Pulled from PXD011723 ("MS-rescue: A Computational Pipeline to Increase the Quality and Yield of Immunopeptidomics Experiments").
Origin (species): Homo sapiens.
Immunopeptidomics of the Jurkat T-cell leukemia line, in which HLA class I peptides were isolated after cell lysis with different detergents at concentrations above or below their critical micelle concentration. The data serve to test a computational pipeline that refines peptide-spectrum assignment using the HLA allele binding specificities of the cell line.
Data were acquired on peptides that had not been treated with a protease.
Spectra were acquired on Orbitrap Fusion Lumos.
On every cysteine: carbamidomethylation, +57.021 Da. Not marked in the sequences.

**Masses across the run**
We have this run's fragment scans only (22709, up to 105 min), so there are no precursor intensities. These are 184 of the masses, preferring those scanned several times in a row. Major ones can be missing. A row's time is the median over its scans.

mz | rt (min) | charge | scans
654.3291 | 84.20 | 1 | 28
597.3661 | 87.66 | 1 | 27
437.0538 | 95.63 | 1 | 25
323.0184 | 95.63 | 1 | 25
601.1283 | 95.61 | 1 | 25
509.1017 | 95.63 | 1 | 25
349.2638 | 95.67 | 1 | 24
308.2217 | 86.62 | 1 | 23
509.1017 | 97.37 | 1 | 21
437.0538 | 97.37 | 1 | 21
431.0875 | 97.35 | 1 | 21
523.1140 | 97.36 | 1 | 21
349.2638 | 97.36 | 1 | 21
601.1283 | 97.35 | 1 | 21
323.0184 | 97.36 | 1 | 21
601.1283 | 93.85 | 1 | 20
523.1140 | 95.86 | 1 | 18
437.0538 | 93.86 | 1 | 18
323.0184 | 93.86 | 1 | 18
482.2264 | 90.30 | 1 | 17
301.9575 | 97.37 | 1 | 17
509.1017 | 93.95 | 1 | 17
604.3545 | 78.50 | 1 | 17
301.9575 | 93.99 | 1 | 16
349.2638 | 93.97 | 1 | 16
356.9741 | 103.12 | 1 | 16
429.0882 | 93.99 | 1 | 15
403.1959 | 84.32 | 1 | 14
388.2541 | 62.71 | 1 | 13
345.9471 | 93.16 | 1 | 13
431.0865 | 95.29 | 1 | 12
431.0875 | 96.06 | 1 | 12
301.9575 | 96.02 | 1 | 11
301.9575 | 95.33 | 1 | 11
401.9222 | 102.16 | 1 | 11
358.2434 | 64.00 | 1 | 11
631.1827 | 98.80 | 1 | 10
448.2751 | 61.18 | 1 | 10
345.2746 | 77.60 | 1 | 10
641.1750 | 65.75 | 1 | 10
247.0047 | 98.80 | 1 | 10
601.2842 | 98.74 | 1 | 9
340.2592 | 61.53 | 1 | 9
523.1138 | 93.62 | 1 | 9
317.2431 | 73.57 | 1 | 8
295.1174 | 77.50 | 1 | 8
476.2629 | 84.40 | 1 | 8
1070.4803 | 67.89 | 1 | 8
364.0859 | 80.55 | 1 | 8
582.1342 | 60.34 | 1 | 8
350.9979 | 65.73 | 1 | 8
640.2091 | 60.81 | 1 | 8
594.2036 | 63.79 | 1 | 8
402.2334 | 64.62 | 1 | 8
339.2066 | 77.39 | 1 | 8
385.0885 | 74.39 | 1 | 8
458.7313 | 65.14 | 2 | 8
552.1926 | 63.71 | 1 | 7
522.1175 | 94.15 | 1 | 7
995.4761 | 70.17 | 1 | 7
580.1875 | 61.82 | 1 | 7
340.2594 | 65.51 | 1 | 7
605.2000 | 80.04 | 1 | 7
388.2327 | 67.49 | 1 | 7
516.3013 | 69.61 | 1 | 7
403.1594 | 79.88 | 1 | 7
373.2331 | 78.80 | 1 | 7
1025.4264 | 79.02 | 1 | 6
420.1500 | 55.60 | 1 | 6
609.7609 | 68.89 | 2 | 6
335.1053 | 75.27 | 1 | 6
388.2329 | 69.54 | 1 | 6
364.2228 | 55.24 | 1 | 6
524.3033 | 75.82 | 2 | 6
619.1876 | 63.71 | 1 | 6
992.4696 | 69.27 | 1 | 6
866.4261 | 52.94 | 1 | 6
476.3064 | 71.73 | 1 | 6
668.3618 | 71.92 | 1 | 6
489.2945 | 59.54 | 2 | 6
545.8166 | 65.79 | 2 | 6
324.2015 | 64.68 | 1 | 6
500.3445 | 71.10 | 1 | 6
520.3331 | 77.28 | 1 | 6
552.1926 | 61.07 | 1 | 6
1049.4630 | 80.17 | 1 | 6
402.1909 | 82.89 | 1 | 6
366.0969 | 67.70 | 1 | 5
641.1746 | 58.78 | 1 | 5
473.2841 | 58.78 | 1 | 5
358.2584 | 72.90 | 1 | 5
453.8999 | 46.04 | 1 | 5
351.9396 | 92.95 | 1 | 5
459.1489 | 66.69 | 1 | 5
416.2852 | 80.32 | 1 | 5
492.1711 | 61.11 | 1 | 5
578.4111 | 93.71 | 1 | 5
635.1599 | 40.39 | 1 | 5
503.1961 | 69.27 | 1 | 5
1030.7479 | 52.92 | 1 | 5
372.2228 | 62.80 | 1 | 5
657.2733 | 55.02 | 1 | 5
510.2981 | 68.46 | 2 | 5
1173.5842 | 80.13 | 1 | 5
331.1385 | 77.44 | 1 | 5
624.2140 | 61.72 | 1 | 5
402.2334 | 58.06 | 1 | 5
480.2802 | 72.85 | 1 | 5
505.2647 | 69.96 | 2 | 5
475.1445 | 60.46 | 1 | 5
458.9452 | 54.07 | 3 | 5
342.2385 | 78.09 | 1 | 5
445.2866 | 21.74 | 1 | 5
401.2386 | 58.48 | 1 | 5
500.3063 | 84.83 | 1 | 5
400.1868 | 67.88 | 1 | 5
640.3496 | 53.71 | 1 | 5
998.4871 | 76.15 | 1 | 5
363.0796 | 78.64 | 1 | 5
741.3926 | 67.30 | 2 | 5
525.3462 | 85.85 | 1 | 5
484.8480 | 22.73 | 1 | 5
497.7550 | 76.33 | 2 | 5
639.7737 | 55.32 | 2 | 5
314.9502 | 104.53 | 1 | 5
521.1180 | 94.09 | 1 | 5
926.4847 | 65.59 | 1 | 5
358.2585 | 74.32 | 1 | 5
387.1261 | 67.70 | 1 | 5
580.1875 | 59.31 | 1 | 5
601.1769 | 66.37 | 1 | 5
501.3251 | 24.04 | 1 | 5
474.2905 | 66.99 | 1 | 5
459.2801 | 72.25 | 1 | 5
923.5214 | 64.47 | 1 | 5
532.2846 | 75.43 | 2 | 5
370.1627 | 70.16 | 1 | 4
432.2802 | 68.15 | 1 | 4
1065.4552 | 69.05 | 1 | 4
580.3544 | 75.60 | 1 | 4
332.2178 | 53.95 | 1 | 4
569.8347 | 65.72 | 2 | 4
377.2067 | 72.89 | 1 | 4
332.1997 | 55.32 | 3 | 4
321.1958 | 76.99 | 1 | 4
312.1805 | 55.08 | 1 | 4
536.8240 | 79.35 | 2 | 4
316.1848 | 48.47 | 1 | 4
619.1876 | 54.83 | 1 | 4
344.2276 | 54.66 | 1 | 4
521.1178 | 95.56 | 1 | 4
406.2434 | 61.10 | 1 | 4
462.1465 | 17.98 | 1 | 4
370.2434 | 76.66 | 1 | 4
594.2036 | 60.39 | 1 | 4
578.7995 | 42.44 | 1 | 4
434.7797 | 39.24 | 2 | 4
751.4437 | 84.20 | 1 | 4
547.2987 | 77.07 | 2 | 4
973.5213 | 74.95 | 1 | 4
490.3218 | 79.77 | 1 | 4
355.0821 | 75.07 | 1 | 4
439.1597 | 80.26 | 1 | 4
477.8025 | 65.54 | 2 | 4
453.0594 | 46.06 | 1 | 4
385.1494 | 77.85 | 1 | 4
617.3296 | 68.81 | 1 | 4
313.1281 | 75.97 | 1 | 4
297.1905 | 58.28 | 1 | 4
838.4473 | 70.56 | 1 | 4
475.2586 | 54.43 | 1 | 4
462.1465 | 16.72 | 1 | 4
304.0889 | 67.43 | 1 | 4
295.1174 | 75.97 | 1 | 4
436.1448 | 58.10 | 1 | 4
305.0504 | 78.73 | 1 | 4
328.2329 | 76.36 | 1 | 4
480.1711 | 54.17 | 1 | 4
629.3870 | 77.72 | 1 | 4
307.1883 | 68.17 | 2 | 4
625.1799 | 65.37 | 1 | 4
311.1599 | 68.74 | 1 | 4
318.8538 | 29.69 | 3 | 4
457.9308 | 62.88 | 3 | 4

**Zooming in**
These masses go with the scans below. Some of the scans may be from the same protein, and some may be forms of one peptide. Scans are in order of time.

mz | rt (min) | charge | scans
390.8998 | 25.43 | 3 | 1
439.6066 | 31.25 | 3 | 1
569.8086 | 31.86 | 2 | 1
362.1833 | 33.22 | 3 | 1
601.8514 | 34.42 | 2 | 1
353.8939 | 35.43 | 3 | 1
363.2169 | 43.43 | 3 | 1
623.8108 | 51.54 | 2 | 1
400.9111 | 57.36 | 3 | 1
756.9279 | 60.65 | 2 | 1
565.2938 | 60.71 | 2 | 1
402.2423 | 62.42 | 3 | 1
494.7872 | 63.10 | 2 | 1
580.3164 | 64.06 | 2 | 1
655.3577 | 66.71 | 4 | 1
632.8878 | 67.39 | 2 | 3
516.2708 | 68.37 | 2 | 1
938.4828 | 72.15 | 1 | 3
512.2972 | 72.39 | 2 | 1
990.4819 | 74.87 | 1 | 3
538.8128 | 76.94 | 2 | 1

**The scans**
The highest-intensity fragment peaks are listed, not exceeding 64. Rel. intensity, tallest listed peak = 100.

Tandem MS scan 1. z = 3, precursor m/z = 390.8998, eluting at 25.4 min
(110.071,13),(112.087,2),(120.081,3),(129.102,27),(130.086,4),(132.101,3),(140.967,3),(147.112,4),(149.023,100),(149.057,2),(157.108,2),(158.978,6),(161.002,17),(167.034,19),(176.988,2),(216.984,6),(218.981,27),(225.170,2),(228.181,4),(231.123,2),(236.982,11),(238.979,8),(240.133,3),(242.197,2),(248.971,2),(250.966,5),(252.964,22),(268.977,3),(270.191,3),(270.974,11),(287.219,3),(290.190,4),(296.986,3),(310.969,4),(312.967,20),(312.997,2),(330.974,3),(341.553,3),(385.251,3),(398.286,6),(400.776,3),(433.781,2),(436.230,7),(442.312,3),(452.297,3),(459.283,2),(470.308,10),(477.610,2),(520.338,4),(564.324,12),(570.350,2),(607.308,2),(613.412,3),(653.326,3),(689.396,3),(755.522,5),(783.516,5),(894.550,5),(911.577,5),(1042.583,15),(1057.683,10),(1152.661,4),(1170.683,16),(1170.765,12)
Likeliest peptide: unknown

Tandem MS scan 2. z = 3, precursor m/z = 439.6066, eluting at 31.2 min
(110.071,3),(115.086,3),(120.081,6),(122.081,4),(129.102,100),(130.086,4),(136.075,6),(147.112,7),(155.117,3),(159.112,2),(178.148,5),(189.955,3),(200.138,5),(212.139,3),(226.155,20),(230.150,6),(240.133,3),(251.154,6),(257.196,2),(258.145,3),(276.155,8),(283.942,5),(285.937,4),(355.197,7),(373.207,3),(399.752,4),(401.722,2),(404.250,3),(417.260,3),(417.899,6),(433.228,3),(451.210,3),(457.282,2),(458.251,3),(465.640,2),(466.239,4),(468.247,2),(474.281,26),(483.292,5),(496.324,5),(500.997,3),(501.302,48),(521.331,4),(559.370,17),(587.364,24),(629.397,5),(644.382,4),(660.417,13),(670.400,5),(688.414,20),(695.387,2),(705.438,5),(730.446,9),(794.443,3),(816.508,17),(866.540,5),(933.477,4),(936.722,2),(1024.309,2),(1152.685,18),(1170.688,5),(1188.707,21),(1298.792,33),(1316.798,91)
Likeliest peptide: RLFGLTKPKEK, probability 0.99
Source protein: A-kinase anchor protein 13 (AKAP13, Q12802)
Interpreted peaks:
- 120.081: immonium F
- 129.102: y1-H2O
- 130.086: y1-NH3
- 147.112: y1
- 251.154: y4^2
- 258.145: y2-H2O
- 276.155: y2
- 355.197: internal PKE
- 399.752: b7-H2O^2
- 404.250: y3
- 417.260: b3
- 457.282: b8^2
- 474.281: b4
- 483.292: y4-H2O
- 501.302: y4
- 521.331: b9^2
- 559.370: a5
- 587.364: b5
- 629.397: y5
- 660.417: a6
- 670.400: b6-H2O
- 688.414: b6
- 730.446: y6
- 816.508: b7
- 1152.685: b10-H2O
- 1170.688: b10
- 1316.798: precursor

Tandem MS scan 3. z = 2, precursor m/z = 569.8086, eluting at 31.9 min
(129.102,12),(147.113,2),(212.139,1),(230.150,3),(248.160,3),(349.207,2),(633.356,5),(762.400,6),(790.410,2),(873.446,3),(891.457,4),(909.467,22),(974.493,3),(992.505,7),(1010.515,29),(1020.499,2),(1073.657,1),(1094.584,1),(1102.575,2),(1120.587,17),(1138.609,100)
Likeliest peptide: KTFEGNLTTK, probability 0.99
Source protein: Pre-mRNA-processing-splicing factor 8 (PRPF8, Q6P2Q9)
Interpreted peaks:
- 129.102: y1-H2O
- 147.113: y1
- 212.139: b2-H2O
- 230.150: b2
- 248.160: y2
- 349.207: y3
- 633.356: y6
- 762.400: y7
- 790.410: b7
- 873.446: b8-H2O
- 891.457: b8
- 909.467: y8
- 974.493: b9-H2O
- 992.505: b9
- 1010.515: y9
- 1138.609: precursor

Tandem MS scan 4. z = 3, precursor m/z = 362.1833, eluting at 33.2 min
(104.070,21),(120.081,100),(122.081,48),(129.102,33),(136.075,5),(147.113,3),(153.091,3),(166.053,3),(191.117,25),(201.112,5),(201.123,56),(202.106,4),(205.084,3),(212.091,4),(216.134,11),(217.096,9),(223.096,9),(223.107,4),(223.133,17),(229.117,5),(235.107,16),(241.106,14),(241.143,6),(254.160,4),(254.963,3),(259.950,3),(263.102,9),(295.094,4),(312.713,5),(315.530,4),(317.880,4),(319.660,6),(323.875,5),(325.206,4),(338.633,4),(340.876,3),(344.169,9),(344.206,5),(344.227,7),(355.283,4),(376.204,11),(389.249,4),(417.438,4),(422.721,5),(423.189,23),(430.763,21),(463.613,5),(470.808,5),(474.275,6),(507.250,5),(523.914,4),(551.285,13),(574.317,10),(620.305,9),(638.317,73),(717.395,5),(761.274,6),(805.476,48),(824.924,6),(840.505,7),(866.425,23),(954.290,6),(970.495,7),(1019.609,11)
Likeliest peptide: AFDISKKEM(ox), probability 0.99
Source protein: 14-3-3 protein theta (YWHAQ, P27348)
Interpreted peaks:
- 120.081: immonium F
- 166.053: y1
- 191.117: a2
- 295.094: y2
- 319.660: y5^2
- 344.206: y6-CH4SO^2
- 344.227: internal SKK
- 376.204: y6^2
- 423.189: y3
- 507.250: y8^2
- 551.285: y4
- 574.317: y5-CH4SO
- 620.305: y5-H2O
- 638.317: y5
- 866.425: y7

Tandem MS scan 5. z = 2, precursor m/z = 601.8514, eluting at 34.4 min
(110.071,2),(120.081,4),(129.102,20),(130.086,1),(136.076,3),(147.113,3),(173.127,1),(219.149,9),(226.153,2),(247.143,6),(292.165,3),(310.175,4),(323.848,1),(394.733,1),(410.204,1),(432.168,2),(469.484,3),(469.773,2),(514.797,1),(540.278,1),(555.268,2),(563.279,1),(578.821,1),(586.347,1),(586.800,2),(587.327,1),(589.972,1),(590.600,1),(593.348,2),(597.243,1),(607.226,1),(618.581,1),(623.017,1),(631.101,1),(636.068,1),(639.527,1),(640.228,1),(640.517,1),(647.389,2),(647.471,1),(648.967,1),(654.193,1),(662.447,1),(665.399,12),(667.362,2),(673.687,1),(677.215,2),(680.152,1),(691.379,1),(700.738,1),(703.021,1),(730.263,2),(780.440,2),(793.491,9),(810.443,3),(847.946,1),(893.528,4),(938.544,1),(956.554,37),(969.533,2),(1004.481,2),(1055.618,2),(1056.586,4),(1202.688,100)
Likeliest peptide: FVYKGGKIYK, probability 0.99
Source protein: Rab GDP dissociation inhibitor alpha (GDI1, P31150) (or a close relative)
Interpreted peaks:
- 120.081: immonium F
- 129.102: y1-H2O
- 130.086: y1-NH3
- 136.076: immonium Y
- 147.113: y1
- 219.149: a2
- 247.143: b2
- 292.165: y2-H2O
- 310.175: y2
- 410.204: b3
- 665.399: y6
- 780.440: b7
- 793.491: y7
- 893.528: b8
- 956.554: y8
- 1055.618: y9
- 1056.586: b9
- 1202.688: precursor

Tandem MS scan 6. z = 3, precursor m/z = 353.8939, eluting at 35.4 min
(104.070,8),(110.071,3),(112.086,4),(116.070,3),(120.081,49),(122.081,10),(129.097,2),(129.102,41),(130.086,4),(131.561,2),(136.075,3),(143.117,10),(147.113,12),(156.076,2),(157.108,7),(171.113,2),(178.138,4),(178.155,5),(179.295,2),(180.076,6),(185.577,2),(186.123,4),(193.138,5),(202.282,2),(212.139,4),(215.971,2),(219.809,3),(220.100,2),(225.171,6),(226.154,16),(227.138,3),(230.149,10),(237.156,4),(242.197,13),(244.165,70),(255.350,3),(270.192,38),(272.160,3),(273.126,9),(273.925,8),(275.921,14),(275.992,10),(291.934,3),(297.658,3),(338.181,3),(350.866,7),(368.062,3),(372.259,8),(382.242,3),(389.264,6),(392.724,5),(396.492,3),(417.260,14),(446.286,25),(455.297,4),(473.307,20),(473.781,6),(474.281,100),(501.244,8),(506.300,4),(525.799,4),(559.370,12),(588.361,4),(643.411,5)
Relative to scan 2, this peptide measures about 257.14 Da lighter. Shared peaks include that scan's b3, b4 and y1. Shifted by that mass: scan 2's y4 to 244.165 (y2 here), y5 to 372.259 (y3 here), y6 to 473.307 (y4 here).
Likeliest peptide: RLFGLTKPK, probability 0.99
Source protein: A-kinase anchor protein 13 (AKAP13, Q12802)
Interpreted peaks:
- 112.086: immonium R-NH3
- 120.081: immonium F
- 129.102: y1-H2O
- 130.086: y1-NH3
- 143.117: internal GL-CO
- 147.113: y1
- 171.113: internal GL
- 212.139: internal TK-H2O
- 226.154: y2-H2O
- 227.138: y2-NH3
- 230.149: internal TK
- 237.156: y4^2
- 242.197: a2
- 244.165: y2
- 270.192: b2
- 272.160: internal GLT
- 372.259: y3
- 389.264: a3
- 417.260: b3
- 446.286: a4
- 455.297: y4-H2O
- 473.307: y4
- 474.281: b4
- 643.411: y6

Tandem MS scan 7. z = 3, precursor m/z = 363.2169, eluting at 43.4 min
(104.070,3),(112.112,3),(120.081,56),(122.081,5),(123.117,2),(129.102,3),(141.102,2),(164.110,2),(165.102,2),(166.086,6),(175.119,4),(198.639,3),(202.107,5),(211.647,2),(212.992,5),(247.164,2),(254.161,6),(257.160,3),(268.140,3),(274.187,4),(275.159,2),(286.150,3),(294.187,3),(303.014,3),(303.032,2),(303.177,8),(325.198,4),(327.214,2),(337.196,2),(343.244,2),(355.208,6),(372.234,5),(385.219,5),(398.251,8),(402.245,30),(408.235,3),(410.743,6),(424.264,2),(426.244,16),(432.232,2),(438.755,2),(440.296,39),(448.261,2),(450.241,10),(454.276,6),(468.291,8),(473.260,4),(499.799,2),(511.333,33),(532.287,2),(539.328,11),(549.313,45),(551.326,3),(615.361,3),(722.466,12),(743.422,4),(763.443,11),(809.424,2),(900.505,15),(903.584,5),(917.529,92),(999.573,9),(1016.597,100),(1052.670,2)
Likeliest peptide: APRTIFQRV, probability 0.99
Source protein: Ataxin-10 (ATXN10, Q9UBB4)
Interpreted peaks:
- 120.081: immonium F
- 141.102: a2
- 254.161: internal PR
- 257.160: y2-NH3
- 274.187: y2
- 275.159: y4^2
- 325.198: b3
- 337.196: internal PRT-H2O
- 355.208: internal PRT
- 385.219: y3-NH3
- 398.251: a4
- 402.245: y3
- 408.235: b4-H2O
- 426.244: b4
- 432.232: internal FQR
- 468.291: internal PRTI
- 499.799: y8-H2O^2
- 511.333: a5
- 532.287: y4-NH3
- 539.328: b5
- 549.313: y4
- 615.361: internal PRTIF
- 743.422: internal PRTIFQ
- 763.443: y6
- 999.573: y8-NH3
- 1016.597: y8

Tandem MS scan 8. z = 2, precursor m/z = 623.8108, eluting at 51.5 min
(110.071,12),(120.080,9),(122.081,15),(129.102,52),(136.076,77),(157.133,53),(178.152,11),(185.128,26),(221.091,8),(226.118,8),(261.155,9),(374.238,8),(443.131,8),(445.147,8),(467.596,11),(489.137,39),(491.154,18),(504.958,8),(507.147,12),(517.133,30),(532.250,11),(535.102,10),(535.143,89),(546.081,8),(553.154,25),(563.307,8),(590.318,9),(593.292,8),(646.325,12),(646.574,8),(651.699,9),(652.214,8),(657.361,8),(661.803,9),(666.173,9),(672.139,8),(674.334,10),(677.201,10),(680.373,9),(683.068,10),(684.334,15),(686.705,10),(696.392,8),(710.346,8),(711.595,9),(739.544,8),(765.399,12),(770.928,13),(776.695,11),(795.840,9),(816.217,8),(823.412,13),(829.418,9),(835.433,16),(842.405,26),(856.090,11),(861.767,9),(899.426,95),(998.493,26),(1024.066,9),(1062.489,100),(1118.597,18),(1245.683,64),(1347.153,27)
Likeliest peptide: AIYGGTYM(ox)LNK, probability 0.99
Source protein: Rab GDP dissociation inhibitor alpha (GDI1, P31150) (or a close relative)
Interpreted peaks:
- 129.102: y1-H2O
- 136.076: immonium Y
- 157.133: a2
- 185.128: b2
- 261.155: y2
- 374.238: y3
- 684.334: y5
- 835.433: y8-CH4SO
- 842.405: y7
- 899.426: y8
- 998.493: y9-CH4SO
- 1062.489: y9

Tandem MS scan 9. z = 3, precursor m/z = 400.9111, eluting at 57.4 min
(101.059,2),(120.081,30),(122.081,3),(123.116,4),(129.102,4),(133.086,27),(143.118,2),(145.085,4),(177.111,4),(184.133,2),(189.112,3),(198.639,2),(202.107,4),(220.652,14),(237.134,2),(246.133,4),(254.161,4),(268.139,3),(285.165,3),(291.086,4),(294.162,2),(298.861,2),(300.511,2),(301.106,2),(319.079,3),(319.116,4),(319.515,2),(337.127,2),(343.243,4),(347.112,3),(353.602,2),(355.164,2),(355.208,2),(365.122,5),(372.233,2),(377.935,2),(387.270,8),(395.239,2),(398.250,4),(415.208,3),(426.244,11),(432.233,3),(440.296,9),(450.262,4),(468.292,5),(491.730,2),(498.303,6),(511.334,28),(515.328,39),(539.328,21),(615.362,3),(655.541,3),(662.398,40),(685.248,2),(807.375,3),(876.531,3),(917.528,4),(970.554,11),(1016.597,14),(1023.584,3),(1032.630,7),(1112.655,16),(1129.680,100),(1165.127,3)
Compared with scan 7, the neutral mass is about 113.08 Da heavier. Recurring here: scan 7's b4 and b5. Moved by the same mass: that scan's y2 to 387.270 (y3 here), y3 to 515.328 (y4 here), y4 to 662.398 (y5 here), y6 to 876.531 (y7 here), y8 to 1129.680 (y9 here).
Likeliest peptide: APRTIFQRVL, probability 0.99
Source protein: Ataxin-10 (ATXN10, Q9UBB4)
Interpreted peaks:
- 120.081: immonium F
- 254.161: internal PR
- 285.165: internal QR
- 355.208: internal PRT
- 387.270: y3
- 395.239: precursor-NH3^3
- 398.250: a4
- 426.244: b4
- 432.233: internal FQR
- 468.292: internal PRTI
- 498.303: y4-NH3
- 511.334: a5
- 515.328: y4
- 539.328: b5
- 615.362: internal PRTIF
- 662.398: y5
- 876.531: y7
- 970.554: b8
- 1032.630: y8
- 1112.655: y9-NH3
- 1129.680: y9

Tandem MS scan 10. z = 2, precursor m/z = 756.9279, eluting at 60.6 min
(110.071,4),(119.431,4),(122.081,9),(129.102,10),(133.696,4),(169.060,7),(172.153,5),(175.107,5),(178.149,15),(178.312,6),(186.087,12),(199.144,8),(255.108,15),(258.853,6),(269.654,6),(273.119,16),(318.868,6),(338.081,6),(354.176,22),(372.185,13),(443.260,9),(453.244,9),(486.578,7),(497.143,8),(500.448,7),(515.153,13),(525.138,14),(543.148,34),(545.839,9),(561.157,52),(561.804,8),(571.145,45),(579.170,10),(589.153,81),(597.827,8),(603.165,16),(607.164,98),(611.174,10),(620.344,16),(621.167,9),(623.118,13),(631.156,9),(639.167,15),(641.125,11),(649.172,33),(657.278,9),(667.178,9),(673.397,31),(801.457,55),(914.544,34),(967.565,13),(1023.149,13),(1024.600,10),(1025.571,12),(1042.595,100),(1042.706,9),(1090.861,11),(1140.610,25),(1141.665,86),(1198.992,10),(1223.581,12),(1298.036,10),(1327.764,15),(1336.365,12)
Likeliest peptide: GQSVVQLQGSRVVVG, probability 0.99
Source protein: Integrin alpha-M (ITGAM, P11215)
Interpreted peaks:
- 169.060: b2-NH3
- 175.107: y2
- 186.087: b2
- 199.144: internal VV
- 255.108: b3-H2O
- 273.119: b3
- 354.176: b4-H2O
- 372.185: b4
- 453.244: b5-H2O
- 561.804: b11-H2O^2
- 620.344: b12^2
- 673.397: y7
- 801.457: y8
- 914.544: y9
- 1025.571: y10-NH3
- 1042.595: y10
- 1140.610: b11
- 1141.665: y11
- 1327.764: y13

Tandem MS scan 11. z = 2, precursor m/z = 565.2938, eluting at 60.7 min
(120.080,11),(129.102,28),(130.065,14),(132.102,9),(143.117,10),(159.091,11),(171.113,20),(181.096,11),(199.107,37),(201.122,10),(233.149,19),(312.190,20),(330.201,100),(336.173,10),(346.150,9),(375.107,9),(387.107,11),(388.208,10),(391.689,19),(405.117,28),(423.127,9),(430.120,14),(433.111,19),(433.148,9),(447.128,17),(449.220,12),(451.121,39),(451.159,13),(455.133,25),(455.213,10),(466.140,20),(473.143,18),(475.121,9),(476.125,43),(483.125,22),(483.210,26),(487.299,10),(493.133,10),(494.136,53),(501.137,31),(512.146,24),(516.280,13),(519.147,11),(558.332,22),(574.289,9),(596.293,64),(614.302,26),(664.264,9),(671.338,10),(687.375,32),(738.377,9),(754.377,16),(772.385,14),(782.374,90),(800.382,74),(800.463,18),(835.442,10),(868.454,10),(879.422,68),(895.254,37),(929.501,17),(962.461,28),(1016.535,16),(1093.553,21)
Likeliest peptide: EPHHIWPTL, probability 0.99
Source protein: Pre-mRNA-processing-splicing factor 8 (PRPF8, Q6P2Q9)
Interpreted peaks:
- 132.102: y1
- 159.091: immonium W
- 199.107: a2
- 233.149: y2
- 312.190: y3-H2O
- 330.201: y3
- 346.150: b3-H2O
- 388.208: internal HHI
- 391.689: b6-H2O^2
- 449.220: b7^2
- 483.210: b4-H2O
- 516.280: y4
- 574.289: internal HHIW
- 596.293: b5-H2O
- 614.302: b5
- 671.338: internal PHHIW
- 772.385: a6
- 782.374: b6-H2O
- 800.382: b6
- 879.422: b7-H2O

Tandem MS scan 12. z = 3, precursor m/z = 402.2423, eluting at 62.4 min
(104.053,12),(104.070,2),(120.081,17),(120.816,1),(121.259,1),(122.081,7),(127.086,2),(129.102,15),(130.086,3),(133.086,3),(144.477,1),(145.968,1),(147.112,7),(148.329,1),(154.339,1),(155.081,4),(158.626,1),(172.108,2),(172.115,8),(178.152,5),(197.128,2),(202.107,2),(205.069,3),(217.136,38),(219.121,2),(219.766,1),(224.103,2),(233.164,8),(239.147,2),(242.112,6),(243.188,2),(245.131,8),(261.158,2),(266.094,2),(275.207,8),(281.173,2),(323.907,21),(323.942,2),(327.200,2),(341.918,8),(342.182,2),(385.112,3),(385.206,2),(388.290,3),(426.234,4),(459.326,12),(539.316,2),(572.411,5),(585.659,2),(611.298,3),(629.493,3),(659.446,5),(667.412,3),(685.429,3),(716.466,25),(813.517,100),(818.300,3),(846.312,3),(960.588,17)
Likeliest peptide: MLFPGSIALKK, probability 0.99
Source protein: Microtubule-associated protein RP/EB family member 1 (MAPRE1, Q15691)
Interpreted peaks:
- 104.053: immonium M
- 120.081: immonium F
- 127.086: internal PG-CO
- 129.102: y1-H2O
- 130.086: y1-NH3
- 147.112: y1
- 155.081: internal PG
- 217.136: a2
- 224.103: internal PGS-H2O
- 233.164: internal LF-CO
- 242.112: internal PGS
- 245.131: b2
- 261.158: internal LF
- 275.207: y2
- 388.290: y3
- 426.234: internal PGSIA
- 459.326: y4
- 539.316: internal PGSIAL
- 572.411: y5
- 659.446: y6
- 716.466: y7
- 813.517: y8
- 960.588: y9

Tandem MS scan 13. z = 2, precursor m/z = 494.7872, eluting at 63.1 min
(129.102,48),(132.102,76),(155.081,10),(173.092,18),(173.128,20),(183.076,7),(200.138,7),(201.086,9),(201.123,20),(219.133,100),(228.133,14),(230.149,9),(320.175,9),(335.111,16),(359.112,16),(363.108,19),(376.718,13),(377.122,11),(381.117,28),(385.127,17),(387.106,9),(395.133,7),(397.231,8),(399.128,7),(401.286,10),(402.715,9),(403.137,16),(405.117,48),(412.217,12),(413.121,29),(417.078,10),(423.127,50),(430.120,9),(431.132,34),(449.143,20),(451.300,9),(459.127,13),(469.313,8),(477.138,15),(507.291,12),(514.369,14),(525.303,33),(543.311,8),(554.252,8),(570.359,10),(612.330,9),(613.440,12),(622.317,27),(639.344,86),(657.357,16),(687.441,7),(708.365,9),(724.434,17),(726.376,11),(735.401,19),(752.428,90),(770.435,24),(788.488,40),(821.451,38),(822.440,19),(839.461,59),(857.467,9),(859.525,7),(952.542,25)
Likeliest peptide: EATKINLSL, probability 0.99
Source protein: Kinesin-like protein KIF17 (KIF17, Q9P2E2) (or a close relative)
Interpreted peaks:
- 132.102: y1
- 173.092: a2
- 183.076: b2-H2O
- 200.138: internal IN-CO
- 201.086: b2
- 201.123: y2-H2O
- 219.133: y2
- 228.133: internal IN
- 230.149: internal TK
- 320.175: b6-H2O^2
- 376.718: b7-H2O^2
- 412.217: b4-H2O
- 469.313: internal KINL
- 525.303: b5-H2O
- 543.311: b5
- 639.344: b6-H2O
- 657.357: b6
- 687.441: y6
- 752.428: b7-H2O
- 770.435: b7
- 788.488: y7
- 839.461: b8-H2O
- 857.467: b8
- 859.525: y8

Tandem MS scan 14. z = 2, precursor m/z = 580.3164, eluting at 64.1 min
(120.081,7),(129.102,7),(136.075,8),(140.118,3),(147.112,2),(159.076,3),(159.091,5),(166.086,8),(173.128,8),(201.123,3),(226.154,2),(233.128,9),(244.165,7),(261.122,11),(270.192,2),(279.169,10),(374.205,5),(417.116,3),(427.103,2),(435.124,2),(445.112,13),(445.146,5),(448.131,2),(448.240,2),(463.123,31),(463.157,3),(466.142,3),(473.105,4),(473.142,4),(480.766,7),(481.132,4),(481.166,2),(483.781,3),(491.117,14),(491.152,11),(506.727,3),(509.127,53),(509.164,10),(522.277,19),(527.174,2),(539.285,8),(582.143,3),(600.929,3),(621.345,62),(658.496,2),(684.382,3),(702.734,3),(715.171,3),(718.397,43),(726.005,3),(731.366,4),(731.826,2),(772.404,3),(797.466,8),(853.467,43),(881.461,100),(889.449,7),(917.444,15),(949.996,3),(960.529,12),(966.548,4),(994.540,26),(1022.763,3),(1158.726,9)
Likeliest peptide: IRHDVPYLF, probability 0.99
Source protein: N-acetylaspartylglutamate synthase A (RIMKLA, Q8IXN7)
Interpreted peaks:
- 120.081: immonium F
- 136.075: immonium Y
- 166.086: y1
- 233.128: internal PY-CO
- 261.122: internal PY
- 270.192: b2
- 279.169: y2
- 374.205: internal PYL
- 522.277: b4
- 539.285: y4
- 621.345: b5
- 718.397: b6
- 853.467: a7
- 881.461: b7
- 966.548: a8
- 994.540: b8

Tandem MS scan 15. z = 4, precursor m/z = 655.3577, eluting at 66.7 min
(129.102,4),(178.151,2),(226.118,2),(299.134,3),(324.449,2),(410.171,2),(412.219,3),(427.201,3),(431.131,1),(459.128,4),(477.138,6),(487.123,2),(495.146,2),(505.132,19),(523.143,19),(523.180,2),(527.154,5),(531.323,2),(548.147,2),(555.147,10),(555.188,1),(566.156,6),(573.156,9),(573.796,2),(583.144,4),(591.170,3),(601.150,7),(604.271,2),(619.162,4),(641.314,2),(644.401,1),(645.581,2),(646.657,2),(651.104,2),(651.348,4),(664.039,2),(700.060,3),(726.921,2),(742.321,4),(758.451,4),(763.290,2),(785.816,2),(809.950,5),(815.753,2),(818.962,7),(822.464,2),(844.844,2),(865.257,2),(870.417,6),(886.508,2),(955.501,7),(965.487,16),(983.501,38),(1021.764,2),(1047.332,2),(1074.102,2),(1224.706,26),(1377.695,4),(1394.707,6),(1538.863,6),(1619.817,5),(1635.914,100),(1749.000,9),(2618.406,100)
Likeliest peptide: (ac)-SNRNNNKLPSNLPQLQNLIKRD, probability 0.99
Source protein: Protein SDA1 homolog (SDAD1, Q9NVU7)
Interpreted peaks:
- 226.118: internal PQ
- 299.134: internal PSN
- 412.219: internal LPSN
- 427.201: b7-NH3^2
- 531.323: y4
- 641.314: b11^2
- 644.401: y5
- 651.104: precursor-NH3^4
- 742.321: b6
- 758.451: y6
- 809.950: y14-NH3^2
- 870.417: b7
- 886.508: y7
- 955.501: a8
- 965.487: b8-H2O
- 983.501: b8
- 1224.706: y10
- 1377.695: b12-NH3
- 1394.707: b12
- 1538.863: y13
- 1619.817: b14
- 1635.914: y14
- 1749.000: y15
- 2618.406: precursor

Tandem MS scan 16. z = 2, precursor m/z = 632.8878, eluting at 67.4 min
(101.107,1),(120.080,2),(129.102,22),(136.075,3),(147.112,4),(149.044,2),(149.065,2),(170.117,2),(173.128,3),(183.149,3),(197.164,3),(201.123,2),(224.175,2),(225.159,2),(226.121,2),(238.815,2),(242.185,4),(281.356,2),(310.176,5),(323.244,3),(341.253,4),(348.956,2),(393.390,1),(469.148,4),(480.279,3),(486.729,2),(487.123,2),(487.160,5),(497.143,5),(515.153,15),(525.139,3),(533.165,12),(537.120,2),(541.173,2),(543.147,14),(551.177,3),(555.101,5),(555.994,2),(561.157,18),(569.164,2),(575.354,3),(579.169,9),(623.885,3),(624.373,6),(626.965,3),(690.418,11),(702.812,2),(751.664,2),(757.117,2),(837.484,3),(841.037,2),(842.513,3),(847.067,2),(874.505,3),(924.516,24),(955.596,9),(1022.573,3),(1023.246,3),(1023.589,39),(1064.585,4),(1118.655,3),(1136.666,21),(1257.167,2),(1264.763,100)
Likeliest peptide: KLVSFPIGIYK, probability 0.99
Source protein: Leucine-rich repeat-containing protein 20 (LRRC20, Q8TCA0)
Interpreted peaks:
- 101.107: a1
- 120.080: immonium F
- 129.102: y1-H2O
- 136.075: immonium Y
- 147.112: y1
- 224.175: b2-H2O
- 225.159: b2-NH3
- 242.185: b2
- 310.176: y2
- 323.244: b3-H2O
- 341.253: b3
- 480.279: y4
- 575.354: b5
- 623.885: precursor-H2O^2
- 624.373: precursor-NH3^2
- 690.418: y6
- 837.484: y7
- 842.513: b8
- 924.516: y8
- 955.596: b9
- 1023.589: y9
- 1118.655: b10
- 1136.666: y10
- 1264.763: precursor

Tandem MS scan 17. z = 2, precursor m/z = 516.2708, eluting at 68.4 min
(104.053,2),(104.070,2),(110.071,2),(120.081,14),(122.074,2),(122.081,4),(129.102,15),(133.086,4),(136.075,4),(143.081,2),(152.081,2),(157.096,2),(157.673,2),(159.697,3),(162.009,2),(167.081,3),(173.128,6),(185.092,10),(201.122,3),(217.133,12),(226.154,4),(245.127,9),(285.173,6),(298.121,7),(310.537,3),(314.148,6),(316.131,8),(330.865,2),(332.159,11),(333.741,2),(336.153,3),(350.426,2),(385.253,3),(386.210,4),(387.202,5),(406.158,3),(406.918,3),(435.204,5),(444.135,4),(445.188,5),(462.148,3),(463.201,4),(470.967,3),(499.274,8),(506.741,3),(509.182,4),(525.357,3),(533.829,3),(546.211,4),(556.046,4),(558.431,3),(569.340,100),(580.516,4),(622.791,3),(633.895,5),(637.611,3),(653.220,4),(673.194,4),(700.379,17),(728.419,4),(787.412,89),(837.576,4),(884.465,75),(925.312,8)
Likeliest peptide: FPSMPSPRL, probability 0.99
Source protein: Max-interacting protein 1 (MXI1, P50539)
Interpreted peaks:
- 104.053: immonium M
- 120.081: immonium F
- 157.096: internal PS-CO
- 167.081: internal PS-H2O
- 185.092: internal PS
- 217.133: a2
- 245.127: b2
- 285.173: y5^2
- 298.121: internal PSM-H2O
- 314.148: b3-H2O
- 316.131: internal PSM
- 332.159: b3
- 385.253: y3
- 435.204: a4
- 445.188: b4-H2O
- 463.201: b4
- 569.340: y5
- 700.379: y6
- 787.412: y7
- 884.465: y8

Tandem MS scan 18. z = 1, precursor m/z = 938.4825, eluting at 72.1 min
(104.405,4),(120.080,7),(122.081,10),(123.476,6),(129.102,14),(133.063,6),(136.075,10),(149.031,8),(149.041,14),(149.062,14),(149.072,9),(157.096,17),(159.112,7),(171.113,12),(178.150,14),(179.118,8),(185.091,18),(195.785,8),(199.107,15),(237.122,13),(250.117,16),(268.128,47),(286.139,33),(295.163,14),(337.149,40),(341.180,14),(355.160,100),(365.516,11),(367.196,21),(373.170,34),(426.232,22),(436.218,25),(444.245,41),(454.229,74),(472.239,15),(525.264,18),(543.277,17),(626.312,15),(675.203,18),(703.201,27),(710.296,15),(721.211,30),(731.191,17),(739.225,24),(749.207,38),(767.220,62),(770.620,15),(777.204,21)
Likeliest peptide: SPTSVATYL, probability 0.99
Source protein: CDK5 regulatory subunit-associated protein 2 (CDK5RAP2, Q96SN8)
Interpreted peaks:
- 136.075: immonium Y
- 157.096: a2
- 185.091: b2
- 286.139: b3
- 295.163: y2
- 355.160: b4-H2O
- 373.170: b4
- 444.245: a5
- 454.229: b5-H2O
- 472.239: b5
- 525.264: b6-H2O
- 543.277: b6
- 626.312: b7-H2O

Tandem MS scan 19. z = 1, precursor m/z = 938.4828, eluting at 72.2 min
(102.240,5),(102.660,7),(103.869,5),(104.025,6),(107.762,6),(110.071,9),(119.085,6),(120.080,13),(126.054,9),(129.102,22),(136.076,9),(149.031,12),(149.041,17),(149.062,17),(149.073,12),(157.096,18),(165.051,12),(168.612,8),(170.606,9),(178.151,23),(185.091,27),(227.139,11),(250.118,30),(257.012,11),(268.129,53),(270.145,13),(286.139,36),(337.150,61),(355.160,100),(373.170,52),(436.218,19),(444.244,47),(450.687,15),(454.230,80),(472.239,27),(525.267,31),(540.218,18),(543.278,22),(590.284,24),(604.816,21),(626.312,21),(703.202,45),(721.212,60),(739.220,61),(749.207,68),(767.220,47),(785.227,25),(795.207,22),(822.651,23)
Same precursor as scan 18 and at about the same time. Recurring here: scan 18's b2, b3, b4, b5 and b6.
Likeliest peptide: SPTSVATYL, probability 0.98
Source protein: CDK5 regulatory subunit-associated protein 2 (CDK5RAP2, Q96SN8)
Interpreted peaks:
- 136.076: immonium Y
- 157.096: a2
- 185.091: b2
- 286.139: b3
- 355.160: b4-H2O
- 373.170: b4
- 444.244: a5
- 454.230: b5-H2O
- 472.239: b5
- 525.267: b6-H2O
- 543.278: b6
- 626.312: b7-H2O

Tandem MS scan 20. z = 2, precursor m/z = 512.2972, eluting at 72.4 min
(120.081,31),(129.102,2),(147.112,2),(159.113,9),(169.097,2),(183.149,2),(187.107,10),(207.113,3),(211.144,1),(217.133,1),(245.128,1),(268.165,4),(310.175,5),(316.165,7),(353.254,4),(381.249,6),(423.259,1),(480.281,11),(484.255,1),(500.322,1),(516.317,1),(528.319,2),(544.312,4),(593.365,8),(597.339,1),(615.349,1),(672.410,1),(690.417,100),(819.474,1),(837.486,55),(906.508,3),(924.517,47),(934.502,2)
Against scan 16, this peptide measures about 241.18 Da lighter. Shared peaks include scan 16's y1, y2, y4, y6, y7 and y8.
Likeliest peptide: VSFPIGIYK, probability 0.99
Source protein: Leucine-rich repeat-containing protein 20 (LRRC20, Q8TCA0)
Interpreted peaks:
- 120.081: immonium F
- 129.102: y1-H2O
- 147.112: y1
- 159.113: a2
- 169.097: b2-H2O
- 183.149: internal PI-CO
- 187.107: b2
- 211.144: internal PI
- 217.133: internal FP-CO
- 245.128: internal FP
- 268.165: internal PIG
- 310.175: y2
- 316.165: b3-H2O
- 381.249: internal PIGI
- 423.259: y3
- 480.281: y4
- 516.317: a5
- 544.312: b5
- 593.365: y5
- 690.417: y6
- 837.486: y7
- 906.508: y8-H2O
- 924.517: y8

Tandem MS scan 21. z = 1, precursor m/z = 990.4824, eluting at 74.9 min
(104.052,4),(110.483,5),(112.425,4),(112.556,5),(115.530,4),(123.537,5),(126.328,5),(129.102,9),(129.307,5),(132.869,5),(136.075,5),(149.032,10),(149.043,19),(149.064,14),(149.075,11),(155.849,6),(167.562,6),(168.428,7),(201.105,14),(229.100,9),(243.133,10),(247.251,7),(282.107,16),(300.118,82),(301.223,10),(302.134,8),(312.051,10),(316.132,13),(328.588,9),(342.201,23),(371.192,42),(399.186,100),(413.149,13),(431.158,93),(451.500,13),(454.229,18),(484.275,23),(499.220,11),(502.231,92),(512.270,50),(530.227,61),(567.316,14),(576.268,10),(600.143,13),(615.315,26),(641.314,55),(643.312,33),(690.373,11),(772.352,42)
Likeliest peptide: MPSDVLEVT, probability 0.99
Source protein: Eukaryotic initiation factor 4A-I (EIF4A1, P60842)
Interpreted peaks:
- 104.052: immonium M
- 201.105: a2
- 229.100: b2
- 282.107: internal PSD-H2O
- 300.118: internal PSD
- 302.134: internal SDV
- 316.132: b3
- 342.201: internal VLE
- 399.186: internal PSDV
- 413.149: b4-H2O
- 431.158: b4
- 502.231: a5
- 512.270: internal PSDVL
- 530.227: b5
- 615.315: a6
- 641.314: internal PSDVLE
- 643.312: b6
- 772.352: b7

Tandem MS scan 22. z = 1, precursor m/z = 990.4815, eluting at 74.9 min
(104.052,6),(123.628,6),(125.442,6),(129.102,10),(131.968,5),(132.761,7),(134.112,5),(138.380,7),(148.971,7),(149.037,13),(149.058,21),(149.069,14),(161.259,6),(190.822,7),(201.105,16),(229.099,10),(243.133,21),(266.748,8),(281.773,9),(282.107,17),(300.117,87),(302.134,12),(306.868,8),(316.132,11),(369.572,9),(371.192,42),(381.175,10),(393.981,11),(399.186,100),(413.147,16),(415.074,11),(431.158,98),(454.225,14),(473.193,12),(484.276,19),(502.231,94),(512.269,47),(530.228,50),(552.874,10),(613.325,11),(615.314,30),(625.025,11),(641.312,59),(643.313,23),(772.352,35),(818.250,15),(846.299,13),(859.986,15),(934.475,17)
Same precursor as scan 21 and at about the same time. The peaks in common include that scan's b2, b3, b4, b5, b6 and b7.
Likeliest peptide: MPSDVLEVT, probability 0.99
Source protein: Eukaryotic initiation factor 4A-I (EIF4A1, P60842)
Interpreted peaks:
- 104.052: immonium M
- 201.105: a2
- 229.099: b2
- 282.107: internal PSD-H2O
- 300.117: internal PSD
- 302.134: internal SDV
- 316.132: b3
- 399.186: internal PSDV
- 413.147: b4-H2O
- 431.158: b4
- 502.231: a5
- 512.269: internal PSDVL
- 530.228: b5
- 615.314: a6
- 641.312: internal PSDVLE
- 643.313: b6
- 772.352: b7

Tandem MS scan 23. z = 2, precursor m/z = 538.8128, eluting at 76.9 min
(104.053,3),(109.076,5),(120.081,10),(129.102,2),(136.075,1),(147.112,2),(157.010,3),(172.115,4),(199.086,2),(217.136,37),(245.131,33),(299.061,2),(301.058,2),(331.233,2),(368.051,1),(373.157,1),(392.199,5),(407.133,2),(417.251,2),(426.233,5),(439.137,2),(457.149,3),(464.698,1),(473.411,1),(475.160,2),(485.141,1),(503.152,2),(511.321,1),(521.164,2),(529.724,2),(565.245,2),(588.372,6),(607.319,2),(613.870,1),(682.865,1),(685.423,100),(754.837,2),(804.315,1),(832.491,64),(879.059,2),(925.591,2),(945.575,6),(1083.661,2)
Against scan 12, this peptide measures about 128.09 Da lighter. Shared peaks include scan 12's b2 and y1. Moved by the same mass: scan 12's y4 to 331.233 (y3 here), y7 to 588.372 (y6 here), y8 to 685.423 (y7 here), y9 to 832.491 (y8 here).
Likeliest peptide: MLFPGSIALK, probability 0.99
Source protein: Microtubule-associated protein RP/EB family member 1 (MAPRE1, Q15691)
Interpreted peaks:
- 104.053: immonium M
- 120.081: immonium F
- 129.102: y1-H2O
- 147.112: y1
- 217.136: a2
- 245.131: b2
- 331.233: y3
- 392.199: b3
- 426.233: internal PGSIA
- 588.372: y6
- 685.423: y7
- 832.491: y8
- 945.575: y9

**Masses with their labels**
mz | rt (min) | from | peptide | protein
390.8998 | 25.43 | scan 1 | not assigned | -
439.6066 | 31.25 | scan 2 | RLFGLTKPKEK | AKAP13
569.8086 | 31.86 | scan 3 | KTFEGNLTTK | PRPF8
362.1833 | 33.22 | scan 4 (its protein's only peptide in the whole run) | AFDISKKEM(ox) | YWHAQ (rests on one peptide)
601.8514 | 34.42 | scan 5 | FVYKGGKIYK | GDI1 (or a close relative)
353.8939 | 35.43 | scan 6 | RLFGLTKPK | AKAP13
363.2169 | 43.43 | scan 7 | APRTIFQRV | ATXN10
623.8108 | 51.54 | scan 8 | AIYGGTYM(ox)LNK | GDI1 (or a close relative)
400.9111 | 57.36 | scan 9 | APRTIFQRVL | ATXN10
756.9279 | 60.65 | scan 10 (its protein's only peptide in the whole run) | GQSVVQLQGSRVVVG | ITGAM (rests on one peptide)
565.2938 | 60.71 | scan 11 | EPHHIWPTL | PRPF8
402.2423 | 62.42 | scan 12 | MLFPGSIALKK | MAPRE1
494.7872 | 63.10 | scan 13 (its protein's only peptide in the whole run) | EATKINLSL | KIF17 (or a close relative) (rests on one peptide)
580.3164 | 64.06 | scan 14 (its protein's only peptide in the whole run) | IRHDVPYLF | RIMKLA (rests on one peptide)
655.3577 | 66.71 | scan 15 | (ac)-SNRNNNKLPSNLPQLQNLIKRD | SDAD1
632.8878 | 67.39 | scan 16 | KLVSFPIGIYK | LRRC20
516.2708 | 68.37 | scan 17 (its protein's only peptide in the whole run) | FPSMPSPRL | MXI1 (rests on one peptide)
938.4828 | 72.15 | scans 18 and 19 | SPTSVATYL | CDK5RAP2
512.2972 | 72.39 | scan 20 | VSFPIGIYK | LRRC20
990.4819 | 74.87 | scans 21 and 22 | MPSDVLEVT | EIF4A1
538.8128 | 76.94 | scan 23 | MLFPGSIALK | MAPRE1

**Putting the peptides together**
- Scans 2 and 6: 2 peptides of A-kinase anchor protein 13 (AKAP13, Q12802). These scans cover residues 2772-2782 of its 2813 residues.
- Scans 3 and 11: 2 peptides of Pre-mRNA-processing-splicing factor 8 (PRPF8, Q6P2Q9). These scans cover residues 1792-1801 and 1963-1971 of its 2335 residues.
- Scans 5 and 8: 2 peptides of Rab GDP dissociation inhibitor alpha (GDI1, P31150). These scans cover residues 109-118 and 243-253 of its 447 residues. Each could also come from a close relative.
- Scans 7 and 9: 2 peptides of Ataxin-10 (ATXN10, Q9UBB4). These scans cover residues 42-51 of its 475 residues.
- Scans 12 and 23: 2 peptides of Microtubule-associated protein RP/EB family member 1 (MAPRE1, Q15691). These scans cover residues 50-60 of its 268 residues.
- Scans 16 and 20: 2 peptides of Leucine-rich repeat-containing protein 20 (LRRC20, Q8TCA0). These scans cover residues 33-43 of its 184 residues.